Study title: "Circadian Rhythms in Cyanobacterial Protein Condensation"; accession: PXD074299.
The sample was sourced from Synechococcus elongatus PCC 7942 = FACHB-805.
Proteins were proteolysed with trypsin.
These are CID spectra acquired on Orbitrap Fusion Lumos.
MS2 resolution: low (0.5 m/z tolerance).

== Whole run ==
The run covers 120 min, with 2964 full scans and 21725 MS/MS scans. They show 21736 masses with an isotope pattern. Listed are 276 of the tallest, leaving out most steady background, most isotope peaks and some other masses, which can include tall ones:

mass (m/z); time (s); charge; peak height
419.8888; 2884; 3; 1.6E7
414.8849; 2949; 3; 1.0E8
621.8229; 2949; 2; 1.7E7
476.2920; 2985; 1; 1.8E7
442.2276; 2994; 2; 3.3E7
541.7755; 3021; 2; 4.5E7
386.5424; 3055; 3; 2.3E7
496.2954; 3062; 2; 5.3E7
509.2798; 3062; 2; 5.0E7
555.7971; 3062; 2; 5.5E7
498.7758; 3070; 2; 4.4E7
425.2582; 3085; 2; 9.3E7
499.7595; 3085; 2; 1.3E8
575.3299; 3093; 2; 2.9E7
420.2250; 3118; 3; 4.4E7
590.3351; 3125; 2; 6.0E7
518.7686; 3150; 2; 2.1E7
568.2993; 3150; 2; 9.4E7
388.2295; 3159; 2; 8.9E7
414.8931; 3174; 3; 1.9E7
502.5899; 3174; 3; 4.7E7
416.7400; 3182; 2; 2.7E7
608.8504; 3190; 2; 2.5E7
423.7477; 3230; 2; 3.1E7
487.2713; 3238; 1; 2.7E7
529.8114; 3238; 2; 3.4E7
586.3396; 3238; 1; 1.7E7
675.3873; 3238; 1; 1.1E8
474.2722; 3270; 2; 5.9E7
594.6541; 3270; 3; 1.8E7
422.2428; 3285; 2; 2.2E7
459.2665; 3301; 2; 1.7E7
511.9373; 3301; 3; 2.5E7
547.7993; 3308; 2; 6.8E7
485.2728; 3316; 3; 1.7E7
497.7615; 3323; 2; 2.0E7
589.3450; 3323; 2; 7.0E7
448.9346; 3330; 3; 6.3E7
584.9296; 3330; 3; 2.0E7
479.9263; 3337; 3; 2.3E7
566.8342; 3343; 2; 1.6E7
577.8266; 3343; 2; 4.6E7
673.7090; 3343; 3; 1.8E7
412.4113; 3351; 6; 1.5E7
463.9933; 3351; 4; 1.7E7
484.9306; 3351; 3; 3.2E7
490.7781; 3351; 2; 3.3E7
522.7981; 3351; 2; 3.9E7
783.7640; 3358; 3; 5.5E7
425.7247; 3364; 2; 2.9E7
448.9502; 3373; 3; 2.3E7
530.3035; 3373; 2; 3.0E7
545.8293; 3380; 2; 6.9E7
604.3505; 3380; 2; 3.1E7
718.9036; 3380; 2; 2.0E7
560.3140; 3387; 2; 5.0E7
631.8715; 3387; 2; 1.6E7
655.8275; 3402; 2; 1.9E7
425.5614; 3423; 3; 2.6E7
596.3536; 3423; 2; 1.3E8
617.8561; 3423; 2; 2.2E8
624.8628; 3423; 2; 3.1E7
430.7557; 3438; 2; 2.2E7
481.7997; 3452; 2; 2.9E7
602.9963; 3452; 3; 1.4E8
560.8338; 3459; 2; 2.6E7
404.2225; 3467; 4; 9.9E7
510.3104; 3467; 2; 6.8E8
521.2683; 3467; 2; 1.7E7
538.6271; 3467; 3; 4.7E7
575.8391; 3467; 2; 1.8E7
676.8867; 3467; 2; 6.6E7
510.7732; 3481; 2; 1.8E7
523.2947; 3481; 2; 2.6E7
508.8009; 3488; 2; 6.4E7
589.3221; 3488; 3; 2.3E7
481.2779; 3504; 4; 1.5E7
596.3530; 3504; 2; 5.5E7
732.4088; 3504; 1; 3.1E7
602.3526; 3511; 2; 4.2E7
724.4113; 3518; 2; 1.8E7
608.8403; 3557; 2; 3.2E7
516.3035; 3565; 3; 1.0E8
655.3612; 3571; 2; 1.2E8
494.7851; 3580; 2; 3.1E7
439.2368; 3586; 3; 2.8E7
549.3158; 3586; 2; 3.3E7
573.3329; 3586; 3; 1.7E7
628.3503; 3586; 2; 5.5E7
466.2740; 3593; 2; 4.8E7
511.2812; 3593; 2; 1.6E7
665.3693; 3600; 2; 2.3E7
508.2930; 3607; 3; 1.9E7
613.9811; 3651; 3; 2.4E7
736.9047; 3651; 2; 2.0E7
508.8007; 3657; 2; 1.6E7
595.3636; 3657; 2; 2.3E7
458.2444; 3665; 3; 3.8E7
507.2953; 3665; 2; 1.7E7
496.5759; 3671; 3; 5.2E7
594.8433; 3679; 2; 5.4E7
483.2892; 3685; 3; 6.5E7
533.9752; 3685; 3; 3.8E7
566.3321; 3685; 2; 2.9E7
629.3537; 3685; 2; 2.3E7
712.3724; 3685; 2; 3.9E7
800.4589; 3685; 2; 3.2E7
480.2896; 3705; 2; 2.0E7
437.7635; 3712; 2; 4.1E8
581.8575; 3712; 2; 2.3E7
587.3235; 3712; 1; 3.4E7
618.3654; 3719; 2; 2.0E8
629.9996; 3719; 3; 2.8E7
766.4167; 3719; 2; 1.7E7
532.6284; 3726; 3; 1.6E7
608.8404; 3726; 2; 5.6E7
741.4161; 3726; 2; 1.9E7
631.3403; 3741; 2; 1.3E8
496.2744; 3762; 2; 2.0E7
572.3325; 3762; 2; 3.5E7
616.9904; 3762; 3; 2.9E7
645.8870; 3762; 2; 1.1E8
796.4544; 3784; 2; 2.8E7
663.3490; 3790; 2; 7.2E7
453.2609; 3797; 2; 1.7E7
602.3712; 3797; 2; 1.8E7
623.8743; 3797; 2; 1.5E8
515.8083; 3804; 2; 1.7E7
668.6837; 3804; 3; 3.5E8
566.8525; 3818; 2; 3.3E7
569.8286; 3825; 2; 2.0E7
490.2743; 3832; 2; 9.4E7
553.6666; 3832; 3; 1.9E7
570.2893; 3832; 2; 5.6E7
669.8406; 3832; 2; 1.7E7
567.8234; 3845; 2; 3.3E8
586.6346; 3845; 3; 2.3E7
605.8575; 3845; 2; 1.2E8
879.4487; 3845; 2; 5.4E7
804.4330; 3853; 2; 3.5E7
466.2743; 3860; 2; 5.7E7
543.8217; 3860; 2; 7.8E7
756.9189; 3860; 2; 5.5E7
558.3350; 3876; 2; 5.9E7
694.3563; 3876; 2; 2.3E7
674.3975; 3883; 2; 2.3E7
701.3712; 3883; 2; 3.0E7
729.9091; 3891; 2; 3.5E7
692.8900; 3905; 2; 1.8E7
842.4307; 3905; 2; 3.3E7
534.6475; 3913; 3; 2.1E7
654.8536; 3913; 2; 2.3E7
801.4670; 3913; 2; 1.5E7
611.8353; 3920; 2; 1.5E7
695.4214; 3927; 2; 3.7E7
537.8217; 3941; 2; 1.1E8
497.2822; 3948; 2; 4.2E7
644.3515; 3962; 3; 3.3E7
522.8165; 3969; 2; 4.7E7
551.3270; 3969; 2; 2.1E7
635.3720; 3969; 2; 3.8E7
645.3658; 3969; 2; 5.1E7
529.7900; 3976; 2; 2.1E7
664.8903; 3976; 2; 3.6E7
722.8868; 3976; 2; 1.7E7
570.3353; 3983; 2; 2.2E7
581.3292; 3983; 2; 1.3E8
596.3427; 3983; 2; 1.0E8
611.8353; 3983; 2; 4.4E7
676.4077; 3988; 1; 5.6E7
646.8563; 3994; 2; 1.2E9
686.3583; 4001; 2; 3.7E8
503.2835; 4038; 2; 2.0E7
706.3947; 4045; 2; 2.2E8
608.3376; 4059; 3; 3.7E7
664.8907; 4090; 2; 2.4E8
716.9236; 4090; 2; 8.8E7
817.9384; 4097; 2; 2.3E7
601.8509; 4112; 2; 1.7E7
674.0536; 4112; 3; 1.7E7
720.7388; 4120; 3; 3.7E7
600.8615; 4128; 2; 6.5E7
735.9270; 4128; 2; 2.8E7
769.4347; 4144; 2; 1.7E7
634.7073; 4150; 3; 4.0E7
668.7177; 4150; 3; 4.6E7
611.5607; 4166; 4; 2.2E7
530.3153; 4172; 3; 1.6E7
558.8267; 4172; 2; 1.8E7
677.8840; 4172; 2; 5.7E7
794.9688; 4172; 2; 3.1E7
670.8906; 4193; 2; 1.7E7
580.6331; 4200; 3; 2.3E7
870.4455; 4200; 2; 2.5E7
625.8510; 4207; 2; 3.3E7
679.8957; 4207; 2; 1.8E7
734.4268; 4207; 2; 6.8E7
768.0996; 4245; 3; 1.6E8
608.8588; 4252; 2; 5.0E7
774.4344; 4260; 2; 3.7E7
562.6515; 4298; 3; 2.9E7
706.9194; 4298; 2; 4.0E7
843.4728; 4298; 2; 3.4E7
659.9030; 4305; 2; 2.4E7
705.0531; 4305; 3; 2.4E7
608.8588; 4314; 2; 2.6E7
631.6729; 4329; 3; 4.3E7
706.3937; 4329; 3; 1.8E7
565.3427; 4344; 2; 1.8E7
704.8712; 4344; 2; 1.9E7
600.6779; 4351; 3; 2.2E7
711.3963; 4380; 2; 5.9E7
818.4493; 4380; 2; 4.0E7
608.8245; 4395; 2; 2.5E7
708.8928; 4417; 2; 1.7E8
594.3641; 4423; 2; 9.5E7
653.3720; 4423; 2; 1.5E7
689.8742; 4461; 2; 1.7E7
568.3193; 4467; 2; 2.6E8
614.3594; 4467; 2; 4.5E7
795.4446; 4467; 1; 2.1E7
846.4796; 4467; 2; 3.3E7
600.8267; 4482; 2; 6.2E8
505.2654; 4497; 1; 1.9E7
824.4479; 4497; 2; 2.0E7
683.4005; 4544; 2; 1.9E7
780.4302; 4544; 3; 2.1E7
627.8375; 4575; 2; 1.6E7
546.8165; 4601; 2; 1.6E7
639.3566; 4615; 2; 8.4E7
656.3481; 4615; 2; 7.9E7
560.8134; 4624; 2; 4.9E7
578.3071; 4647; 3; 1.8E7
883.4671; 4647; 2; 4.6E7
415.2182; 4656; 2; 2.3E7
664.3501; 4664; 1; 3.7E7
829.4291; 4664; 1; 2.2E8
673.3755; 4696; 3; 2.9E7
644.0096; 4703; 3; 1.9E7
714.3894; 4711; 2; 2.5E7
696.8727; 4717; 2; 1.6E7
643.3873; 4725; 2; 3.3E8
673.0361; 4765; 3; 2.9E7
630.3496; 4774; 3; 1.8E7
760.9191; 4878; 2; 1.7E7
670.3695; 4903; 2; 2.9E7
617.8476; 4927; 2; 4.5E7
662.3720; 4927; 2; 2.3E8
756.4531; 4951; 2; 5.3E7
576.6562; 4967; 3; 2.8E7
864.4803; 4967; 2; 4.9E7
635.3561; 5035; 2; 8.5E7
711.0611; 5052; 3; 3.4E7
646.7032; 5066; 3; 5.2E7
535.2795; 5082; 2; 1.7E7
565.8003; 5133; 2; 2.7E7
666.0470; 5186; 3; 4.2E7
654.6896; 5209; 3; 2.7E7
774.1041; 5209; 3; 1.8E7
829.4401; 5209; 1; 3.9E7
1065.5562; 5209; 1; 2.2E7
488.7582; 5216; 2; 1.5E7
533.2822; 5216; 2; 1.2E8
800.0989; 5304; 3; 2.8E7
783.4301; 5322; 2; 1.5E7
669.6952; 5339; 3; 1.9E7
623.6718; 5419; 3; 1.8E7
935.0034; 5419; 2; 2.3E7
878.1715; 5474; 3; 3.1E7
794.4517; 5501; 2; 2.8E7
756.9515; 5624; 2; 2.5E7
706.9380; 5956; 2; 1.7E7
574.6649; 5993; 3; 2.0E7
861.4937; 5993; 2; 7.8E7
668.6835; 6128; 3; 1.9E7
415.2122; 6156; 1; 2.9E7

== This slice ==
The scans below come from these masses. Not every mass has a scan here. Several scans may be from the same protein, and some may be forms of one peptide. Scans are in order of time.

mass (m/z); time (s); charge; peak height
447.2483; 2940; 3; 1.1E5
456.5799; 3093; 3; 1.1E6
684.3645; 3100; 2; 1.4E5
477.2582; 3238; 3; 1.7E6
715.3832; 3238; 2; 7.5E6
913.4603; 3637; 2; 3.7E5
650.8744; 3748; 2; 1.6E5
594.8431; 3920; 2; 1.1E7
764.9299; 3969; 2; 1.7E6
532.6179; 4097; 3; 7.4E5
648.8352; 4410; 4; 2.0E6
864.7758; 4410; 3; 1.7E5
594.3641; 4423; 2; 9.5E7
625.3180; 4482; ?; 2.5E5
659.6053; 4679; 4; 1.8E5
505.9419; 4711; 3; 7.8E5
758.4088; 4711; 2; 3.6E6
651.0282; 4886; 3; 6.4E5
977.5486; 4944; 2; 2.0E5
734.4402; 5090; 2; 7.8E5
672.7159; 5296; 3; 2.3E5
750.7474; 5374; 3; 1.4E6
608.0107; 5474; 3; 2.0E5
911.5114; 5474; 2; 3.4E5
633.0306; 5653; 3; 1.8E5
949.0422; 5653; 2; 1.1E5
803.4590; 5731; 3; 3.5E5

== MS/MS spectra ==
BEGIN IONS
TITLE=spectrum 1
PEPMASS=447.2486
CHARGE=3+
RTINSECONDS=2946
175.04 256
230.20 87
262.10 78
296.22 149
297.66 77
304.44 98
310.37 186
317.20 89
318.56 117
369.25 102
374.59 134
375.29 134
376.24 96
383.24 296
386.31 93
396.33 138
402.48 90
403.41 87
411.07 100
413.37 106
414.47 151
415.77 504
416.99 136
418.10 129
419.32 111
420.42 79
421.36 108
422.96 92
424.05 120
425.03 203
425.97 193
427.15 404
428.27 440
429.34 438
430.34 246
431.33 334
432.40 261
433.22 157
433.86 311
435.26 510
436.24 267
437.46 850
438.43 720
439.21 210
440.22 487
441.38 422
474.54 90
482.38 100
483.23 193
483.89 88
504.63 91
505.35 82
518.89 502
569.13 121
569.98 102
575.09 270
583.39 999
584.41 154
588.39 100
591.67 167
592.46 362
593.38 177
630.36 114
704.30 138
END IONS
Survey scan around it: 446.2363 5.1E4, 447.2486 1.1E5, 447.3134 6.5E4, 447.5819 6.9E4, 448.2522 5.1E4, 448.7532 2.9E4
Annotation: 175.04 [y1], 375.29 [y3], 383.24 [b4++], 386.31 [b1], 421.36 [y7++], 483.23 [b6++], 518.89 [b7++], 583.39 [b8++], 704.30 [y6]
Possible peptides:
1. (tmt)-RLHEEAAER	secure

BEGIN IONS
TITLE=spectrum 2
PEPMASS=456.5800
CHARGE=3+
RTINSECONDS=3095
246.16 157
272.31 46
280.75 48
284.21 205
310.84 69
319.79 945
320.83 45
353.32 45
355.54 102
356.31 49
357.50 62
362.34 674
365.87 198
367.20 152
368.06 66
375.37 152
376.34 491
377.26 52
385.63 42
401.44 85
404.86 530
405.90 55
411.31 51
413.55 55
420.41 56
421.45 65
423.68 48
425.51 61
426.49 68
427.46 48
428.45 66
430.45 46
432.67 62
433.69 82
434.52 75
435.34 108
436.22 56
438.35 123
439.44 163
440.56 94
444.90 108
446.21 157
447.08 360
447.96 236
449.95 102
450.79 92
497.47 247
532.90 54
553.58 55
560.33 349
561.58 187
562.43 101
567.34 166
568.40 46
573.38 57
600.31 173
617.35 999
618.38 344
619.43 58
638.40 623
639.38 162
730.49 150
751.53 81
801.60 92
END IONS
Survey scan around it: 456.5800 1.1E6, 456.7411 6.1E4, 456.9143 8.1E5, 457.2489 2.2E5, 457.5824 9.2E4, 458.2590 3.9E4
Annotation: 246.16 [y2], 280.75 [y5++], 284.21 [b3++], 319.79 [b4++], 365.87 [y7++], 367.20 [b1], 375.37 [y3], 376.34 [b5++], 401.44 [y8++], 404.86 [b6++], 438.35 [b2], 446.21 [y4], 497.47 [b8++], 560.33 [y5], 567.34 [b3], 568.40 [b3 isotope], 600.31 [y6-NH3], 617.35 [y6], 618.38 [y6 isotope], 638.40 [b4], 639.38 [b4 isotope], 730.49 [y7], 751.53 [b5], 801.60 [y8]
Possible peptides:
1. (tmt)-HAEAIGNAEAR	secure

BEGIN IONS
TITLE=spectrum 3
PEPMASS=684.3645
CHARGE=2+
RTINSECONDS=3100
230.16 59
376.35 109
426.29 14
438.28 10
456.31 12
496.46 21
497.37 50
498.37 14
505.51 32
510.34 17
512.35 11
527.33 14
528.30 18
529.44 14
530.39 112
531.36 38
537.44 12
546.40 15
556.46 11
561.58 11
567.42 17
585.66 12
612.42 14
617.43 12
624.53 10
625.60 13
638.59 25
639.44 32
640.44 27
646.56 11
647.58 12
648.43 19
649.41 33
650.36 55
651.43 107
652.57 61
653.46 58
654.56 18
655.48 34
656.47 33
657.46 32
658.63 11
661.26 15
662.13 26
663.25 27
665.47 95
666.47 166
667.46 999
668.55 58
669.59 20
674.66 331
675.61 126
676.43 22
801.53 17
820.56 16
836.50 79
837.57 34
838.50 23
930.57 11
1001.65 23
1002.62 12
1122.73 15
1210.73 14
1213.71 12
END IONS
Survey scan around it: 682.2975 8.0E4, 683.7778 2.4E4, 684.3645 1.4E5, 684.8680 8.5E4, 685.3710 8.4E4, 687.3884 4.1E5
The same neutral mass as scan 2, at another charge and at about the same time. The peaks in common include that scan's b4, b5++ and b8++.
Annotation: 376.35 [b5++], 497.37 [b8++], 638.59 [b4], 1001.65 [y10], 1002.62 [y10 isotope]
Possible peptides:
1. (tmt)-HAEAIGNAEAR	probable

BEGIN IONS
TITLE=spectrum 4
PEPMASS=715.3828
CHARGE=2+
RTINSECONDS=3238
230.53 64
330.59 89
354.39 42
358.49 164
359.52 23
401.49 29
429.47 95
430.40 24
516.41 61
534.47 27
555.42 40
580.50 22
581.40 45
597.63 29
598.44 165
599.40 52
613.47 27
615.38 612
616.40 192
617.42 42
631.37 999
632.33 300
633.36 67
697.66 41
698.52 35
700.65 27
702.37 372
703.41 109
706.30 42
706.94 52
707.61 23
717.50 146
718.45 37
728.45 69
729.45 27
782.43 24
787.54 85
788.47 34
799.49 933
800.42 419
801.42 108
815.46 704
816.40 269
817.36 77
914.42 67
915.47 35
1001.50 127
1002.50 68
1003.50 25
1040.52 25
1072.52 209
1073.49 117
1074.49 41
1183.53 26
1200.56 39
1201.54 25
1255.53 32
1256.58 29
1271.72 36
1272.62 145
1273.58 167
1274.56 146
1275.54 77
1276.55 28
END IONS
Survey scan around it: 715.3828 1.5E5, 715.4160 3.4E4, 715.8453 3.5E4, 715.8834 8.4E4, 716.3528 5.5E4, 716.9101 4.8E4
Annotation: 429.47 [b2], 430.40 [b2 isotope], 516.41 [b3], 598.44 [y5-NH3], 599.40 [y5-NH3 isotope], 613.47 [b4-H2O], 615.38 [y5], 616.40 [y5 isotope], 631.37 [b4], 632.33 [b4 isotope], 702.37 [b5], 703.41 [b5 isotope], 728.45 [y6], 729.45 [y6 isotope], 782.43 [y7-NH3], 787.54 [a6], 799.49 [y7], 800.42 [y7 isotope], 815.46 [b6], 816.40 [b6 isotope], 914.42 [y8], 915.47 [y8 isotope], 1001.50 [y9], 1002.50 [y9 isotope], 1040.52 [b8], 1072.52 [y10], 1073.49 [y10 isotope]
Possible peptides:
1. (tmt)-QASDAIPQQSR	secure

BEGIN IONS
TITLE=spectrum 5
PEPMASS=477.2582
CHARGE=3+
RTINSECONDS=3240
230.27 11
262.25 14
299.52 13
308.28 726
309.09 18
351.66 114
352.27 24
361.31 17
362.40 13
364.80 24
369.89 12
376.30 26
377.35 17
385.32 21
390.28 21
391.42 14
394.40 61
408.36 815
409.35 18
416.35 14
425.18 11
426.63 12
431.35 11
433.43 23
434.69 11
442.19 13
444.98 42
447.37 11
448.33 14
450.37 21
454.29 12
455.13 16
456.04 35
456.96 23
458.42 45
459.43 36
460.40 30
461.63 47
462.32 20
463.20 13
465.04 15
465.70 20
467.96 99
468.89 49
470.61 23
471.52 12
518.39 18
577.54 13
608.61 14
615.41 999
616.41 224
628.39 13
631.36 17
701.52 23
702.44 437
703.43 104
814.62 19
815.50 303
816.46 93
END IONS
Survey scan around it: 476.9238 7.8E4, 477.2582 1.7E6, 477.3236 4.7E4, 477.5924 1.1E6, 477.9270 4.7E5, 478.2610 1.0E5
Same neutral mass as scan 4, at another charge and at about the same time. The peaks in common include that scan's b5, b6 and y5.
Annotation: 308.28 [y5++], 351.66 [b5++], 364.80 [y6++], 390.28 [y3], 408.36 [b6++], 615.41 [y5], 616.41 [y5 isotope], 702.44 [b5], 703.43 [b5 isotope], 815.50 [b6], 816.46 [b6 isotope]
Possible peptides:
1. (tmt)-QASDAIPQQSR	secure

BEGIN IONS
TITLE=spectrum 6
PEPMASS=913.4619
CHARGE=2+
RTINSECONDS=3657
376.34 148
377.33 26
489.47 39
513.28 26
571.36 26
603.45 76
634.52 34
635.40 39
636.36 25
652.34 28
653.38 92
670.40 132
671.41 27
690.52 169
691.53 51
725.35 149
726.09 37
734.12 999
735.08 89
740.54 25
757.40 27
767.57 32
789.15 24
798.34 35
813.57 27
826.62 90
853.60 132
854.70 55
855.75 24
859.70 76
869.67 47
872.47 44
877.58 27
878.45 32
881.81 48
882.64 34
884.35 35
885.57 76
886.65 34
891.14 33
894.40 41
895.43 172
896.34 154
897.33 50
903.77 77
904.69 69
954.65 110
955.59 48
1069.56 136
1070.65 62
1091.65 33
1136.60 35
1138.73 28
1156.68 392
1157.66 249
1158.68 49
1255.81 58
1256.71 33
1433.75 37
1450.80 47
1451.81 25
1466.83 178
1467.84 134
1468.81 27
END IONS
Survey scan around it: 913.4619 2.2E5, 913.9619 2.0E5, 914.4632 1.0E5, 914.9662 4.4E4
Annotation: 376.34 [y1], 377.33 [y1 isotope], 489.47 [y2], 571.36 [b6], 603.45 [y3], 652.34 [b7-H2O], 653.38 [b7-NH3], 670.40 [b7], 671.41 [b7 isotope], 690.52 [y4], 691.53 [y4 isotope], 734.12 [y11++], 757.40 [b8], 826.62 [y13++], 853.60 [y5], 854.70 [y5 isotope], 872.47 [b9], 954.65 [y6], 1069.56 [y7], 1070.65 [y7 isotope], 1136.60 [b11], 1138.73 [y8-H2O], 1156.68 [y8], 1157.66 [y8 isotope], 1255.81 [y9], 1256.71 [y9 isotope], 1433.75 [b14-NH3], 1450.80 [b14], 1451.81 [b14 isotope], 1466.83 [y11], 1467.84 [y11 isotope]
Possible peptides:
1. SSGQPNVSDTYSNIK(tmt)	secure

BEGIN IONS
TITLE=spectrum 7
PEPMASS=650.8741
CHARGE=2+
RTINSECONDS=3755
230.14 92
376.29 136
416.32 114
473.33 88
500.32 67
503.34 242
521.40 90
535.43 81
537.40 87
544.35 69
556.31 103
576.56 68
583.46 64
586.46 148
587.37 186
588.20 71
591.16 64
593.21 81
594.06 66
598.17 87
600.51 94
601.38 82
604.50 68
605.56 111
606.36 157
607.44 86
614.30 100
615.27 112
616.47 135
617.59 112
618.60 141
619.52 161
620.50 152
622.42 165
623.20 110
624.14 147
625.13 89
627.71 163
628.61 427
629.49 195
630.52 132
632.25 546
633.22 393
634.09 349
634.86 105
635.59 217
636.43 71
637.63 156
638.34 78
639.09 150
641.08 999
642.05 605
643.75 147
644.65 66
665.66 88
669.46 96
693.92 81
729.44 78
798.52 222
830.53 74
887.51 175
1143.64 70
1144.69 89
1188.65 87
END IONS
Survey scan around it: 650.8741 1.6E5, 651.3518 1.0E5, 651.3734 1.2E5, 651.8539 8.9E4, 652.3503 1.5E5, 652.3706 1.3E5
Annotation: none made
Possible peptides: no reliable match

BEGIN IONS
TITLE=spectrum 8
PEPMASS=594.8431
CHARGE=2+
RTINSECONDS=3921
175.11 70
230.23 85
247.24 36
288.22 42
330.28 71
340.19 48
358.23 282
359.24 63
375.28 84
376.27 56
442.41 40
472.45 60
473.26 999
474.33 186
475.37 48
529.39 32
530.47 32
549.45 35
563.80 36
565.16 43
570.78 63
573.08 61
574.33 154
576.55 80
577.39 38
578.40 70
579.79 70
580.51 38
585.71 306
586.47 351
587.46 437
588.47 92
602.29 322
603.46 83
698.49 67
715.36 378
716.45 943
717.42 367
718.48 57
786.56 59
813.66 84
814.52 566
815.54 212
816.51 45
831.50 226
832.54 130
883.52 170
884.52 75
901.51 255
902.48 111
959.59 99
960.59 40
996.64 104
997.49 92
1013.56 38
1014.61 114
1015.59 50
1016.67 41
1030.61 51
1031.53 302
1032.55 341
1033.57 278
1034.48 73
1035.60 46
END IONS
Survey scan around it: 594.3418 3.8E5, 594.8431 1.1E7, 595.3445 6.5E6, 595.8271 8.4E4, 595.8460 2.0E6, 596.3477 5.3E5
Annotation: 175.11 [y1], 288.22 [y2], 330.28 [a1], 358.23 [b1], 359.24 [b1 isotope], 375.28 [y3], 473.26 [b2], 474.33 [y4], 475.37 [y4 isotope], 574.33 [a3], 585.71 [p-H2O++], 587.46 [y5], 588.47 [y5 isotope], 602.29 [b3], 603.46 [b3 isotope], 715.36 [b4], 716.45 [y6], 717.42 [y6 isotope], 786.56 [a5], 814.52 [b5], 815.54 [b5 isotope], 831.50 [y7], 832.54 [y7 isotope], 883.52 [b6-H2O], 901.51 [b6], 902.48 [b6 isotope], 996.64 [b7-H2O], 1014.61 [b7], 1015.59 [b7 isotope]
Possible peptides:
1. (tmt)-QDELVSLR	secure

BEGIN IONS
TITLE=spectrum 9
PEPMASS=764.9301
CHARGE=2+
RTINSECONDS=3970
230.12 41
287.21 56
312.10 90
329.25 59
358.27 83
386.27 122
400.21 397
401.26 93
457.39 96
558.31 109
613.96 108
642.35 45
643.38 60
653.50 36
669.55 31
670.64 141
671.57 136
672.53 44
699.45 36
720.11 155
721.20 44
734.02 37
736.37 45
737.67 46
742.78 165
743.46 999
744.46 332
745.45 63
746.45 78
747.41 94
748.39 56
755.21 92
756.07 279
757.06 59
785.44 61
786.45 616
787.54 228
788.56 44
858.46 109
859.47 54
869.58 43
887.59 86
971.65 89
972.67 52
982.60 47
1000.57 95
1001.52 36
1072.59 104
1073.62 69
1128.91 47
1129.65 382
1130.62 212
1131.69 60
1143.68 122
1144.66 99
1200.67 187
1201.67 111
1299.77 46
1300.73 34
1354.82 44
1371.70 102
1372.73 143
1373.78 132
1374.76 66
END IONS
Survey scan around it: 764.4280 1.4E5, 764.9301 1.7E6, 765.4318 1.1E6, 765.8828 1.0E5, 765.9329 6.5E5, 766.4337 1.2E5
Annotation: 287.21 [b1], 312.10 [y3-NH3], 329.25 [y3], 358.27 [a2], 386.27 [b2], 400.21 [y4], 401.26 [y4 isotope], 457.39 [b3], 558.31 [b4], 642.35 [y6], 643.38 [a5], 653.50 [b5-H2O], 743.46 [y7], 744.46 [y7 isotope], 756.07 [p-H2O++], 786.45 [b6], 787.54 [b6 isotope], 858.46 [y8], 859.47 [y8 isotope], 869.58 [b7-H2O], 887.59 [b7], 971.65 [y9], 982.60 [b8-H2O], 1000.57 [b8], 1001.52 [b8 isotope], 1072.59 [y10], 1073.62 [y10 isotope], 1129.65 [b9], 1130.62 [b9 isotope], 1143.68 [y11], 1144.66 [y11 isotope], 1200.67 [b10], 1201.67 [b10 isotope], 1354.82 [b12]
Possible peptides:
1. (tmt)-GVATIDTIEAPGR	secure

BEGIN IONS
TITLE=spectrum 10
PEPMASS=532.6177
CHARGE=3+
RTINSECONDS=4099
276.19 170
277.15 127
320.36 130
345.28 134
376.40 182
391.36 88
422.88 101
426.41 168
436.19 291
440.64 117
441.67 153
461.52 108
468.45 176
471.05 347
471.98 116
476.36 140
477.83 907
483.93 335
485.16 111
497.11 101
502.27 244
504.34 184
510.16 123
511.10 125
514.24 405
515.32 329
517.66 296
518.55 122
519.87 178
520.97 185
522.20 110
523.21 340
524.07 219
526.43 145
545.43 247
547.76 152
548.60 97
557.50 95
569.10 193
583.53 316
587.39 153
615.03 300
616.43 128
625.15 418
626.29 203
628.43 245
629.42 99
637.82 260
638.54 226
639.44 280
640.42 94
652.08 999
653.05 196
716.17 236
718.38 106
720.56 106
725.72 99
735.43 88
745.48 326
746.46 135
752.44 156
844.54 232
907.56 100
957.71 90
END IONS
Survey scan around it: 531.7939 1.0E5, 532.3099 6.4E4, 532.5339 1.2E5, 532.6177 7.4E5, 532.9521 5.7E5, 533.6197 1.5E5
Annotation: 276.19 [y2-H2O], 422.88 [b6++], 426.41 [y7++], 477.83 [b11+++], 502.27 [y4], 526.43 [y9++], 545.43 [b3], 583.53 [b9++], 616.43 [b4], 639.44 [y5], 640.42 [y5 isotope], 652.08 [b10++], 716.17 [b11++], 745.48 [b5], 746.46 [b5 isotope], 752.44 [y6], 844.54 [b6], 957.71 [b7]
Possible peptides:
1. (tmt)-ISDAEVLHAHQF	secure

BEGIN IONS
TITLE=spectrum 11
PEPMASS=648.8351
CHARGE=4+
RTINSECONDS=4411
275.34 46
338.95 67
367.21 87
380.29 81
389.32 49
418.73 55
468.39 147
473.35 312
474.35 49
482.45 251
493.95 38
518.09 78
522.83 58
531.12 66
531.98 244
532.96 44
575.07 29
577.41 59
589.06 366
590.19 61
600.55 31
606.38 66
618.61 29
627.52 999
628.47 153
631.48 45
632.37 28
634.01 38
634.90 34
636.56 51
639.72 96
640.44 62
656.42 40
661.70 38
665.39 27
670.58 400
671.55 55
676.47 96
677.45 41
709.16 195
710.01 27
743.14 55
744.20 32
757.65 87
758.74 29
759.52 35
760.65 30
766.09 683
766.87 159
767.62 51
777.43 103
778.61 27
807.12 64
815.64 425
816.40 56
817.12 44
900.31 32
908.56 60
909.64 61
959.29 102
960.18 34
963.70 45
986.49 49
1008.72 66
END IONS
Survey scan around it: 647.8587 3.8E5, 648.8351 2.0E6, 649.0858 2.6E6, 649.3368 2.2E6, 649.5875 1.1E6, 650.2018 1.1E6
Annotation: 367.21 [b1], 380.29 [y10-H2O+++ or b5-H2O++], 473.35 [y12+++ or b6-H2O++], 482.45 [b6++], 531.98 [b7++], 577.41 [b3], 589.06 [b8++], 627.52 [y11++], 639.72 [y16+++], 665.39 [y5], 670.58 [b9++], 676.47 [b4], 677.45 [b4 isotope], 709.16 [y12++], 766.09 [y13++], 777.43 [b5], 778.61 [b5 isotope], 815.64 [y14++], 908.56 [y15++], 959.29 [y16++], 986.49 [y8]
Possible peptides:
1. (tmt)-HPLVTWVNYPGLPSHPDYDR	secure

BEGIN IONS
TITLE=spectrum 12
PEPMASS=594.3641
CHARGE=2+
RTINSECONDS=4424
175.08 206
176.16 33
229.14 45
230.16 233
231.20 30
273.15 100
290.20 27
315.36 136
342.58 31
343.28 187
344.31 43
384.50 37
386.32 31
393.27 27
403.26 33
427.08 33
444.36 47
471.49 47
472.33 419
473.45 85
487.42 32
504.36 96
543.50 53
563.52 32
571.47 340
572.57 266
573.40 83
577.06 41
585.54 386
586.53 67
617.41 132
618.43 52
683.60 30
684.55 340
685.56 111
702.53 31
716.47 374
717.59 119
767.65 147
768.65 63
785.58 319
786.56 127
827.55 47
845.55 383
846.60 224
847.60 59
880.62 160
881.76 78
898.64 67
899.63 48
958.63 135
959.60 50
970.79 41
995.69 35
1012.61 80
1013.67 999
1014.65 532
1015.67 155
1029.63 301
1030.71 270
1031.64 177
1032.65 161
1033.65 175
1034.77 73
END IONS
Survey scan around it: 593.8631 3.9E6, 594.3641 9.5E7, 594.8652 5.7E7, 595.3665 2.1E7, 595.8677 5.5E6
Annotation: 175.08 [y1], 273.15 [y2-NH3], 290.20 [y2], 315.36 [a1], 343.28 [b1], 386.32 [y3-NH3], 403.26 [y3], 444.36 [a2], 472.33 [b2], 473.45 [b2 isotope], 504.36 [y4], 543.50 [a3], 571.47 [b3], 585.54 [p-H2O++], 617.41 [y5], 618.43 [y5 isotope], 684.55 [b4], 685.56 [b4 isotope], 716.47 [y6], 717.59 [y6 isotope], 785.58 [b5], 786.56 [b5 isotope], 827.55 [y7-H2O], 845.55 [y7], 846.60 [y7 isotope], 880.62 [b6-H2O], 881.76 [b6-H2O isotope], 898.64 [b6], 899.63 [b6 isotope], 995.69 [b7-H2O], 1013.67 [b7], 1014.65 [b7 isotope]
Possible peptides:
1. (tmt)-IEVLTIDR	secure

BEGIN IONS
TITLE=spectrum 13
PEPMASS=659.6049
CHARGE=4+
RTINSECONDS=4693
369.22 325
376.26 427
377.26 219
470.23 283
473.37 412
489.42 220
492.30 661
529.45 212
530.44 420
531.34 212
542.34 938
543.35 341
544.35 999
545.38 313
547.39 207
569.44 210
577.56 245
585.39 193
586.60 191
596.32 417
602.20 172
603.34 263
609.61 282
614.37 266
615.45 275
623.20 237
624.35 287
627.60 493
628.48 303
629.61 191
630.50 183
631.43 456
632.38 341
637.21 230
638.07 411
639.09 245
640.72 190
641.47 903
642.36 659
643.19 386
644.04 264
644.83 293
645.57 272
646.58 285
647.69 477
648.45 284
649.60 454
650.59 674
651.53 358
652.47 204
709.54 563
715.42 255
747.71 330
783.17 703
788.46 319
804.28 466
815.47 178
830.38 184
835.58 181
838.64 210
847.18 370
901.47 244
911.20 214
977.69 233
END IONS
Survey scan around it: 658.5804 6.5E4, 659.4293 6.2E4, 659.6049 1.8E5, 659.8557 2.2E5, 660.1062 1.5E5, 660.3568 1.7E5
Annotation: 470.23 [y4], 473.37 [y13+++], 542.34 [b4], 543.35 [b4 isotope], 569.44 [y5], 624.35 [y11++], 709.54 [y13++], 783.17 [y14++], 815.47 [b6], 847.18 [y15++], 911.20 [y16++], 977.69 [b16++]
Possible peptides:
1. (tmt)-GAIAIC(cam)QQFGIAHEVEIVSAHR	probable

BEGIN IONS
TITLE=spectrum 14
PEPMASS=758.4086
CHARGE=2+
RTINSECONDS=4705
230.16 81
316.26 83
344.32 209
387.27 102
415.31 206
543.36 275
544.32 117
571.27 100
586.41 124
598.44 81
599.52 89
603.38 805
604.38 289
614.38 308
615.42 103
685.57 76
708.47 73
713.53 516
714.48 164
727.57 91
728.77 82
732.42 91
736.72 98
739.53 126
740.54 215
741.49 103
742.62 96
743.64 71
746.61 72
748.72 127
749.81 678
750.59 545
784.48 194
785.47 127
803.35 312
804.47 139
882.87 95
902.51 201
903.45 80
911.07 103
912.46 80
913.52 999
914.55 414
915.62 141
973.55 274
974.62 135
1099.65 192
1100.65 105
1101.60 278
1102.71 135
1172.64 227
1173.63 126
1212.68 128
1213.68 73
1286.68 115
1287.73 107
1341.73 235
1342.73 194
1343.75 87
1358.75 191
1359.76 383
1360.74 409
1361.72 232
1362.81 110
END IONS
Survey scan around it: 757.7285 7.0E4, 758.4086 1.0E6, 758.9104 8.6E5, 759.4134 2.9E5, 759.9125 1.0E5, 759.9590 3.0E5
Annotation: 316.26 [a1], 344.32 [b1], 387.27 [a2], 415.31 [b2], 543.36 [b3], 544.32 [b3 isotope], 586.41 [a4], 603.38 [y4], 604.38 [y4 isotope], 614.38 [b4], 615.42 [b4 isotope], 685.57 [a5], 713.53 [b5], 714.48 [b5 isotope], 732.42 [y5], 749.81 [p-H2O++], 784.48 [b6], 803.35 [y6], 804.47 [y6 isotope], 902.51 [y7], 903.45 [y7 isotope], 913.52 [b7], 914.55 [b7 isotope], 973.55 [y8], 974.62 [y8 isotope], 1099.65 [b8], 1100.65 [b8 isotope], 1101.60 [y9], 1102.71 [y9 isotope], 1172.64 [y10], 1173.63 [y10 isotope], 1212.68 [b9], 1213.68 [b9 isotope], 1341.73 [b10], 1342.73 [b10 isotope]
Possible peptides:
1. (tmt)-NAQAVAEWLER	secure

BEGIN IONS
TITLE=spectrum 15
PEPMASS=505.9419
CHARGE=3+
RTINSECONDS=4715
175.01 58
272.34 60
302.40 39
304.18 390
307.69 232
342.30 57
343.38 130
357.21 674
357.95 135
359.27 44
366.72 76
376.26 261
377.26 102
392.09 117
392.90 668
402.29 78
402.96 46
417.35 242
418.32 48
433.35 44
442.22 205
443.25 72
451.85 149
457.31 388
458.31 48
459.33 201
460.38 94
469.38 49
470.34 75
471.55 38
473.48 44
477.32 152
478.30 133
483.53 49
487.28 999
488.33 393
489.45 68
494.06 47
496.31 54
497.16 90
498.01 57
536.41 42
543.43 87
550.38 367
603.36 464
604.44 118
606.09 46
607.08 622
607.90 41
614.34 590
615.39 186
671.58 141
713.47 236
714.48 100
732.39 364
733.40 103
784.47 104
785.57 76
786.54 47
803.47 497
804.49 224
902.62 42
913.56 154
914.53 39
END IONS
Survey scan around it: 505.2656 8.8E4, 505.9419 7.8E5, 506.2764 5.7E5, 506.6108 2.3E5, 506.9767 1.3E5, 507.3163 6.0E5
The same neutral mass as scan 14, at another charge and at about the same time. Recurring here: that scan's b4, b5, b6, b7, y4, y5, y6 and y7.
Annotation: 175.01 [y1], 302.40 [y4++], 304.18 [y2], 307.69 [b4++], 357.21 [b5++], 366.72 [y5++], 392.90 [b6++], 402.29 [y6++], 417.35 [y3], 418.32 [y3 isotope], 451.85 [y7++], 457.31 [b7++], 487.28 [y8++], 543.43 [b3], 550.38 [b8++], 603.36 [y4], 604.44 [y4 isotope], 607.08 [b9++], 614.34 [b4], 615.39 [b4 isotope], 671.58 [b10++], 713.47 [b5], 714.48 [b5 isotope], 732.39 [y5], 733.40 [y5 isotope], 784.47 [b6], 803.47 [y6], 804.49 [y6 isotope], 902.62 [y7], 913.56 [b7], 914.53 [b7 isotope]
Possible peptides:
1. (tmt)-NAQAVAEWLER	secure

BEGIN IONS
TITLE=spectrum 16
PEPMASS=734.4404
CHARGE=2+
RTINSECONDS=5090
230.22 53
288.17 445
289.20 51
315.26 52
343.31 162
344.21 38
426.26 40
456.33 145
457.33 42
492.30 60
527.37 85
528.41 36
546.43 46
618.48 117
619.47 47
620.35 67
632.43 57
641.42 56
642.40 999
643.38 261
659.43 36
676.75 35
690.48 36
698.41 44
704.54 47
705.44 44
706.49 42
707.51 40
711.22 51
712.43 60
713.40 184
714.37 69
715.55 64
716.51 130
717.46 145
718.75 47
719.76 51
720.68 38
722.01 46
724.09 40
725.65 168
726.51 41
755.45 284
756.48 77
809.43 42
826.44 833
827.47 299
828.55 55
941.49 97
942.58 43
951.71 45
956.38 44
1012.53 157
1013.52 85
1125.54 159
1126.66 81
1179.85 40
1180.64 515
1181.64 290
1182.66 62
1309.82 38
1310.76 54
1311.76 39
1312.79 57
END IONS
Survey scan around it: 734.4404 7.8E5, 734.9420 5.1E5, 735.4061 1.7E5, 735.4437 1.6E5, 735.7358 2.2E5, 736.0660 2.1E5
Annotation: 288.17 [y2], 315.26 [a1], 343.31 [b1], 456.33 [b2], 457.33 [b2 isotope], 527.37 [b3], 528.41 [b3 isotope], 642.40 [b4], 643.38 [b4 isotope], 713.40 [y6], 714.37 [y6 isotope], 725.65 [p-H2O++], 755.45 [b5], 756.48 [b5 isotope], 809.43 [y7-NH3], 826.44 [y7], 827.47 [y7 isotope], 941.49 [y8], 942.58 [y8 isotope], 951.71 [b7], 1012.53 [y9], 1013.52 [y9 isotope], 1125.54 [y10], 1126.66 [y10 isotope], 1180.64 [b9], 1181.64 [b9 isotope]
Possible peptides:
1. (tmt)-LLADLPVNDLR	secure

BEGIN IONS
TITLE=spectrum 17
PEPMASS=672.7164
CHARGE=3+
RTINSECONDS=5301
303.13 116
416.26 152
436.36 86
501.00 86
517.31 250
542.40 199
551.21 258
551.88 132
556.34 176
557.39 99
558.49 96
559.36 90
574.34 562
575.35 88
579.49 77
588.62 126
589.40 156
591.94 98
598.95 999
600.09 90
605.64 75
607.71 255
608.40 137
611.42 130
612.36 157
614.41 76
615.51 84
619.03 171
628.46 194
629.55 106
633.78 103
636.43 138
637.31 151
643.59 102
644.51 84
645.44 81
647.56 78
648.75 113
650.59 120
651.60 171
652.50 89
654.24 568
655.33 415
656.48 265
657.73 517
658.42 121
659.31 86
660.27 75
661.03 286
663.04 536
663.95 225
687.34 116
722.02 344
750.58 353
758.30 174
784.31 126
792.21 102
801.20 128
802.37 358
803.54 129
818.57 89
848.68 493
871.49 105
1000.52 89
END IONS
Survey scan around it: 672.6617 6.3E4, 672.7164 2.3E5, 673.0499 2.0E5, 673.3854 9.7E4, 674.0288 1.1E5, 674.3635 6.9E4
Annotation: 303.13 [y2], 416.26 [y3], 517.31 [y4], 556.34 [y5-H2O], 574.34 [y5], 575.35 [y5 isotope], 598.95 [b9-H2O++], 611.42 [b4], 687.34 [y6], 722.02 [b11++], 750.58 [b12++], 802.37 [y7], 803.54 [y7 isotope], 848.68 [b14-H2O++], 871.49 [b6], 1000.52 [b7]
Possible peptides:
1. (tmt)-QGPVFLETIDLGTLQR	secure

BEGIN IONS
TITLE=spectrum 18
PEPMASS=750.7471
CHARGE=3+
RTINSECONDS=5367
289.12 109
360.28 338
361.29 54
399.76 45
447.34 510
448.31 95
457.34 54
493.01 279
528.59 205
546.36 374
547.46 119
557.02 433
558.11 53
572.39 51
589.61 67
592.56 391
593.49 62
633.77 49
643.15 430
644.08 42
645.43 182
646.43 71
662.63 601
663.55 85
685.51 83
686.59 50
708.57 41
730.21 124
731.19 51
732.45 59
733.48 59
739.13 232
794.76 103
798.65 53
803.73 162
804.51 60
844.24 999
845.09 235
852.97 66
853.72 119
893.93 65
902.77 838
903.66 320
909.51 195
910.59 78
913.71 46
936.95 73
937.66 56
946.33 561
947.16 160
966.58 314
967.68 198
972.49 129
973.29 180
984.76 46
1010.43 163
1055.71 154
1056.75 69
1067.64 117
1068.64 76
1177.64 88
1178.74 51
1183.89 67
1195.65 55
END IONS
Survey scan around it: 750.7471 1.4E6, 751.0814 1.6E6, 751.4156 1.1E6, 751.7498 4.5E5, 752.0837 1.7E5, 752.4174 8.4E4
Annotation: 289.12 [y3], 360.28 [y4], 361.29 [y4 isotope], 447.34 [y5], 448.31 [y5 isotope], 493.01 [b7++], 528.59 [b8++], 546.36 [y6], 547.46 [y6 isotope], 557.02 [b9++], 572.39 [b3], 592.56 [b10++], 643.15 [b11++], 645.43 [y7], 646.43 [y7 isotope], 662.63 [b12-H2O++], 685.51 [b4], 794.76 [b14-H2O++], 798.65 [b5], 803.73 [b14++], 844.24 [b15-H2O++], 852.97 [b15++], 902.77 [b16++], 909.51 [y9], 910.59 [y9 isotope], 913.71 [b6], 946.33 [b17++], 966.58 [y10], 984.76 [b7], 1010.43 [b19++], 1055.71 [b8], 1056.75 [b8 isotope], 1067.64 [y11], 1068.64 [y11 isotope], 1177.64 [y13-H2O], 1178.74 [y13-H2O isotope], 1183.89 [b10], 1195.65 [y13]
Possible peptides:
1. (tmt)-ITQIIDAAGATGYTVVSAGGR	secure

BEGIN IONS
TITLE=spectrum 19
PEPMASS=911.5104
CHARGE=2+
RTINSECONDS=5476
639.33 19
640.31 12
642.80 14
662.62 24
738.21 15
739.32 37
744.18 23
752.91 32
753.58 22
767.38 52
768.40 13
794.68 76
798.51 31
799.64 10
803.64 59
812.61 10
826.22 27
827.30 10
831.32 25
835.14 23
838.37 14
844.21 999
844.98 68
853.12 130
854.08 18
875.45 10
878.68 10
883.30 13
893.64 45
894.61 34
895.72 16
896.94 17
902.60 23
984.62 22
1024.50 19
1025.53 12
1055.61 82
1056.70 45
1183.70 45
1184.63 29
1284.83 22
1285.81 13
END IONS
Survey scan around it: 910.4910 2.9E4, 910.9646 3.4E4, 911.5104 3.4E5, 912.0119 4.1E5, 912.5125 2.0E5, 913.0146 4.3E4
Compared with scan 18, this peptide measures about 428.21 Da lighter. Recurring here: that scan's b5, b7, b8 and b10. Moved by the same mass: scan 18's y11 to 639.33 (y6 here), y13 to 767.38 (y8 here).
Annotation: 639.33 [y6], 767.38 [y8], 768.40 [y8 isotope], 798.51 [b5], 799.64 [b5 isotope], 902.60 [p-H2O++], 984.62 [b7], 1055.61 [b8], 1056.70 [b8 isotope], 1183.70 [b10], 1184.63 [b10 isotope], 1284.83 [b11], 1285.81 [b11 isotope]
Possible peptides:
1. (tmt)-ITQIIDAAGATGYTVV	probable

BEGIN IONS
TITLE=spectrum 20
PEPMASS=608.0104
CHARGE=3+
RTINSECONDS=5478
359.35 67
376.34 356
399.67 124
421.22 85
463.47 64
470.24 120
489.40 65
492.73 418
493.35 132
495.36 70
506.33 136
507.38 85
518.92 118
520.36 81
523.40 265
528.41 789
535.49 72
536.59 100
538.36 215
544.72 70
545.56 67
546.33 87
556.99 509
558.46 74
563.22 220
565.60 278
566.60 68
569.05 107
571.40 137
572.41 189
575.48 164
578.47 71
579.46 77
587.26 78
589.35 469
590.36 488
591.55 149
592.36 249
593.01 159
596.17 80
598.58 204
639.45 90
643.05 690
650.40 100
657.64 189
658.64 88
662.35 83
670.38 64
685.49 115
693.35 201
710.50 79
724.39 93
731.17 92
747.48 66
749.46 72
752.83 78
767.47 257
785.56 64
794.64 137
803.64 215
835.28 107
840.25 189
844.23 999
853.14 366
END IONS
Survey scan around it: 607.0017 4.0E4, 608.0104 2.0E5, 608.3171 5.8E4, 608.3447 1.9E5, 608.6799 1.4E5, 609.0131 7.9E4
Against scan 18, this peptide measures about 428.21 Da lighter. Recurring here: that scan's b3, b4, b8++, b9++, b10++, b11++, b14++ and b15++. Moved by the same mass: scan 18's y10 to 538.36 (y5 here), y11 to 639.45 (y6 here), y13 to 767.47 (y8 here).
Annotation: 528.41 [b8++], 538.36 [y5], 556.99 [b9++], 572.41 [b3], 592.36 [b10++], 639.45 [y6], 643.05 [b11++], 685.49 [b4], 710.50 [y7], 749.46 [y8-H2O], 767.47 [y8], 803.64 [b14++], 844.23 [b15-H2O++], 853.14 [b15++]
Possible peptides:
1. (tmt)-ITQIIDAAGATGYTVV	probable

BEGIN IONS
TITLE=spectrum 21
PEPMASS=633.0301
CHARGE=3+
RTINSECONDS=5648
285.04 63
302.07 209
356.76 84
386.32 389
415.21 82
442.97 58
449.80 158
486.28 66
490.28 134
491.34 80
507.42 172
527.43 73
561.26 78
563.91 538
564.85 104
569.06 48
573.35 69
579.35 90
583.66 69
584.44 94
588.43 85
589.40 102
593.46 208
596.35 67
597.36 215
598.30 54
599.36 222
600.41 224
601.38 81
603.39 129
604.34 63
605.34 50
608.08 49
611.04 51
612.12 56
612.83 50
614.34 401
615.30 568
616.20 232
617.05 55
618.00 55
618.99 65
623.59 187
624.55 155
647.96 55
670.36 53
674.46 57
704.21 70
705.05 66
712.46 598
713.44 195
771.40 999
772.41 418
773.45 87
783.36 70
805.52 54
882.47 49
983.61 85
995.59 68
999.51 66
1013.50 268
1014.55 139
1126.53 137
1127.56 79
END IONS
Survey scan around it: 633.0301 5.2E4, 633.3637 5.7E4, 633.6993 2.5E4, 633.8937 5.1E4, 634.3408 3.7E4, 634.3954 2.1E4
Annotation: 356.76 [b4++], 386.32 [y7++], 442.97 [y8++], 449.80 [b5++], 486.28 [b2], 490.28 [y4], 507.42 [b6++], 563.91 [b7++], 584.44 [y10-H2O++], 593.46 [y10++], 599.36 [b3], 603.39 [y5], 604.34 [y5 isotope], 647.96 [b9++], 674.46 [y6], 712.46 [b4], 713.44 [b4 isotope], 771.40 [y7], 772.41 [y7 isotope], 805.52 [b12++], 995.59 [b6-H2O], 999.51 [y9], 1013.50 [b6], 1014.55 [b6 isotope], 1126.53 [b7], 1127.56 [b7 isotope]
Possible peptides:
1. (tmt)-QQLIWDLPALDSLR	secure

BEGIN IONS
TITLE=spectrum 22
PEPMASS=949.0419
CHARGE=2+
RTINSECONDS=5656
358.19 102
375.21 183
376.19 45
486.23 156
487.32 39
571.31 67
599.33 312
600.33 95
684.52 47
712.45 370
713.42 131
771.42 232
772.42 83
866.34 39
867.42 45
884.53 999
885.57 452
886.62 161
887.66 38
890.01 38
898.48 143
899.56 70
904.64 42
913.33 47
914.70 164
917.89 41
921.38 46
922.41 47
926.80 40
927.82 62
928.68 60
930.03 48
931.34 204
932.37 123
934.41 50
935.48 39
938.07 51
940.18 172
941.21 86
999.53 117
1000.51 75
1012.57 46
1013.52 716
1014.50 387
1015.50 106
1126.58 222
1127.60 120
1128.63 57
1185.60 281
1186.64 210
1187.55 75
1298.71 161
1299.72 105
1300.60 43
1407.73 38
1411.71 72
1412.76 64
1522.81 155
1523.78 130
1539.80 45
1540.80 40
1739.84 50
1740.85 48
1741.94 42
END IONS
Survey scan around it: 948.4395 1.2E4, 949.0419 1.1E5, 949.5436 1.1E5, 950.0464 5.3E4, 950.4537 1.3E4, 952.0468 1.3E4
Same neutral mass as scan 21, at another charge and at about the same time. Recurring here: that scan's b2, b3, b4, b6, b7, y7 and y9.
Annotation: 358.19 [b1], 375.21 [y3], 376.19 [y3 isotope], 486.23 [b2], 487.32 [b2 isotope], 571.31 [a3], 599.33 [b3], 600.33 [b3 isotope], 684.52 [a4], 712.45 [b4], 713.42 [b4 isotope], 771.42 [y7], 772.42 [y7 isotope], 867.42 [y8-NH3], 884.53 [y8], 885.57 [y8 isotope], 898.48 [b5], 899.56 [b5 isotope], 940.18 [p-H2O++], 999.53 [y9], 1000.51 [y9 isotope], 1013.52 [b6], 1014.50 [b6 isotope], 1126.58 [b7], 1127.60 [b7 isotope], 1185.60 [y10], 1186.64 [y10 isotope], 1298.71 [y11], 1299.72 [y11 isotope], 1407.73 [b10], 1411.71 [y12], 1412.76 [y12 isotope], 1522.81 [b11], 1523.78 [b11 isotope], 1539.80 [y13], 1540.80 [y13 isotope]
Possible peptides:
1. (tmt)-QQLIWDLPALDSLR	secure

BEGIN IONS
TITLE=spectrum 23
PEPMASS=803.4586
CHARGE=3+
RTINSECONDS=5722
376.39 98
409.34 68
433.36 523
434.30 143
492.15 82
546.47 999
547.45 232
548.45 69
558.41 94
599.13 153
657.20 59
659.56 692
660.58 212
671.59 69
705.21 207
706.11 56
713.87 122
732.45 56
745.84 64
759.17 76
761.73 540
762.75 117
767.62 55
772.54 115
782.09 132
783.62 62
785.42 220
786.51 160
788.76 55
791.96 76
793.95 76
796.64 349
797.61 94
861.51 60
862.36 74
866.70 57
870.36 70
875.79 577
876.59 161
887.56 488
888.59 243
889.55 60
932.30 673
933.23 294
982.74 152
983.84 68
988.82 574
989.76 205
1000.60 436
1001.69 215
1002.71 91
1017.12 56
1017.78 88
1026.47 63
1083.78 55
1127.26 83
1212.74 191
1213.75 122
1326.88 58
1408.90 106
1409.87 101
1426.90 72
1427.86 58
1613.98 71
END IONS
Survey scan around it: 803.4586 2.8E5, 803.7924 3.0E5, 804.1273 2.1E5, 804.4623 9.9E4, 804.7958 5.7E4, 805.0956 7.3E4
Annotation: 376.39 [y1], 433.36 [y2], 434.30 [y2 isotope], 546.47 [y3], 547.45 [y3 isotope], 558.41 [b3], 599.13 [y8++], 659.56 [y4], 660.58 [y4 isotope], 671.59 [b4], 705.21 [y10++ or b11-H2O++], 713.87 [b11++], 761.73 [y11++], 772.54 [b5], 796.64 [y5], 797.61 [y5 isotope], 866.70 [b13-H2O++], 875.79 [b13++], 887.56 [b6], 888.59 [b6 isotope], 932.30 [b14++], 982.74 [y6], 983.84 [y6 isotope], 988.82 [b15++], 1000.60 [b7], 1001.69 [b7 isotope], 1083.78 [y7], 1212.74 [b9], 1213.75 [b9 isotope], 1408.90 [y10], 1409.87 [y10 isotope], 1426.90 [b11], 1427.86 [b11 isotope]
Possible peptides:
1. (tmt)-QAELTDLPDLTWHLLGK(tmt)	secure

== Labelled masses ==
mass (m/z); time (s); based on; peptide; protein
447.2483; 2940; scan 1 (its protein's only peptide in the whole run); (tmt)-RLHEEAAER; VCBS repeat-containing protein (Q31Q68) (rests on one peptide)
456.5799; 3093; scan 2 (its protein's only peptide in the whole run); (tmt)-HAEAIGNAEAR; Phosphoglycerate mutase (Q31N23) (rests on one peptide)
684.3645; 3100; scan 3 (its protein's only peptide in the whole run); (tmt)-HAEAIGNAEAR; Phosphoglycerate mutase (Q31N23) (rests on one peptide)
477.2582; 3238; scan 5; (tmt)-QASDAIPQQSR; gyrA
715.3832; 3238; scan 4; (tmt)-QASDAIPQQSR; gyrA
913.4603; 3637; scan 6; SSGQPNVSDTYSNIK(tmt); Nitrogen regulatory protein P-II (Q31N63)
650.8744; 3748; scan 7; unknown; -
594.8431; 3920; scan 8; (tmt)-QDELVSLR; gyrA
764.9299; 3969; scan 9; (tmt)-GVATIDTIEAPGR; gyrA
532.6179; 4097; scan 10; (tmt)-ISDAEVLHAHQF; Nitrogen regulatory protein P-II (Q31N63)
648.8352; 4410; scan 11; (tmt)-HPLVTWVNYPGLPSHPDYDR; O-acetylhomoserine/O-acetylserine sulfhydrylase (Q31RB7)
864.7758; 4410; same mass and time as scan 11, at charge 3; (tmt)-HPLVTWVNYPGLPSHPDYDR; O-acetylhomoserine/O-acetylserine sulfhydrylase (Q31RB7)
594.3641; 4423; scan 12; (tmt)-IEVLTIDR; Nitrogen regulatory protein P-II (Q31N63)
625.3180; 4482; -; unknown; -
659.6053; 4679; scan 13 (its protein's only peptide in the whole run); (tmt)-GAIAIC(cam)QQFGIAHEVEIVSAHR; pur6 (rests on one peptide)
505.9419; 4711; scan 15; (tmt)-NAQAVAEWLER; O-acetylhomoserine/O-acetylserine sulfhydrylase (Q31RB7)
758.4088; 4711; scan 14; (tmt)-NAQAVAEWLER; O-acetylhomoserine/O-acetylserine sulfhydrylase (Q31RB7)
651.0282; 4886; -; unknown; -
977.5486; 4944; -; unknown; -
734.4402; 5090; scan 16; (tmt)-LLADLPVNDLR; ATPase (Q31RV9)
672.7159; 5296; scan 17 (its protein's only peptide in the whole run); (tmt)-QGPVFLETIDLGTLQR; Uncharacterized protein (Q31KL3) (rests on one peptide)
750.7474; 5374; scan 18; (tmt)-ITQIIDAAGATGYTVVSAGGR; Nitrogen regulatory protein P-II (Q31N63)
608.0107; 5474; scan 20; (tmt)-ITQIIDAAGATGYTVV; Nitrogen regulatory protein P-II (Q31N63)
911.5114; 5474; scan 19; (tmt)-ITQIIDAAGATGYTVV; Nitrogen regulatory protein P-II (Q31N63)
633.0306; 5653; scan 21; (tmt)-QQLIWDLPALDSLR; ATPase (Q31RV9)
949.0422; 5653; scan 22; (tmt)-QQLIWDLPALDSLR; ATPase (Q31RV9)
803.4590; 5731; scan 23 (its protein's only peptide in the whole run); (tmt)-QAELTDLPDLTWHLLGK(tmt); Pyridoxal phosphate homeostasis protein (Q31LH9) (rests on one peptide)

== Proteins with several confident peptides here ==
- Scans 4, 5, 8 and 9: 3 peptides of DNA gyrase subunit A (gyrA, Q31RN3). These scans cover residues 244-256, 776-783 and 803-813 of its 856 residues.
- Scans 6, 10, 12, 18, 19 and 20: 5 peptides of Nitrogen regulatory protein P-II (Synpcc7942_1476, Q31N63). These scans cover residues 20-40, 47-69 and 93-104 of its 104 residues.
- Scans 11, 14 and 15: 2 peptides of O-acetylhomoserine/O-acetylserine sulfhydrylase (Synpcc7942_0370, Q31RB7). These scans cover residues 305-335 of its 434 residues.
- Scans 16, 21 and 22: 2 peptides of ATPase (Synpcc7942_0178, Q31RV9). These scans cover residues 105-118 and 295-305 of its 325 residues.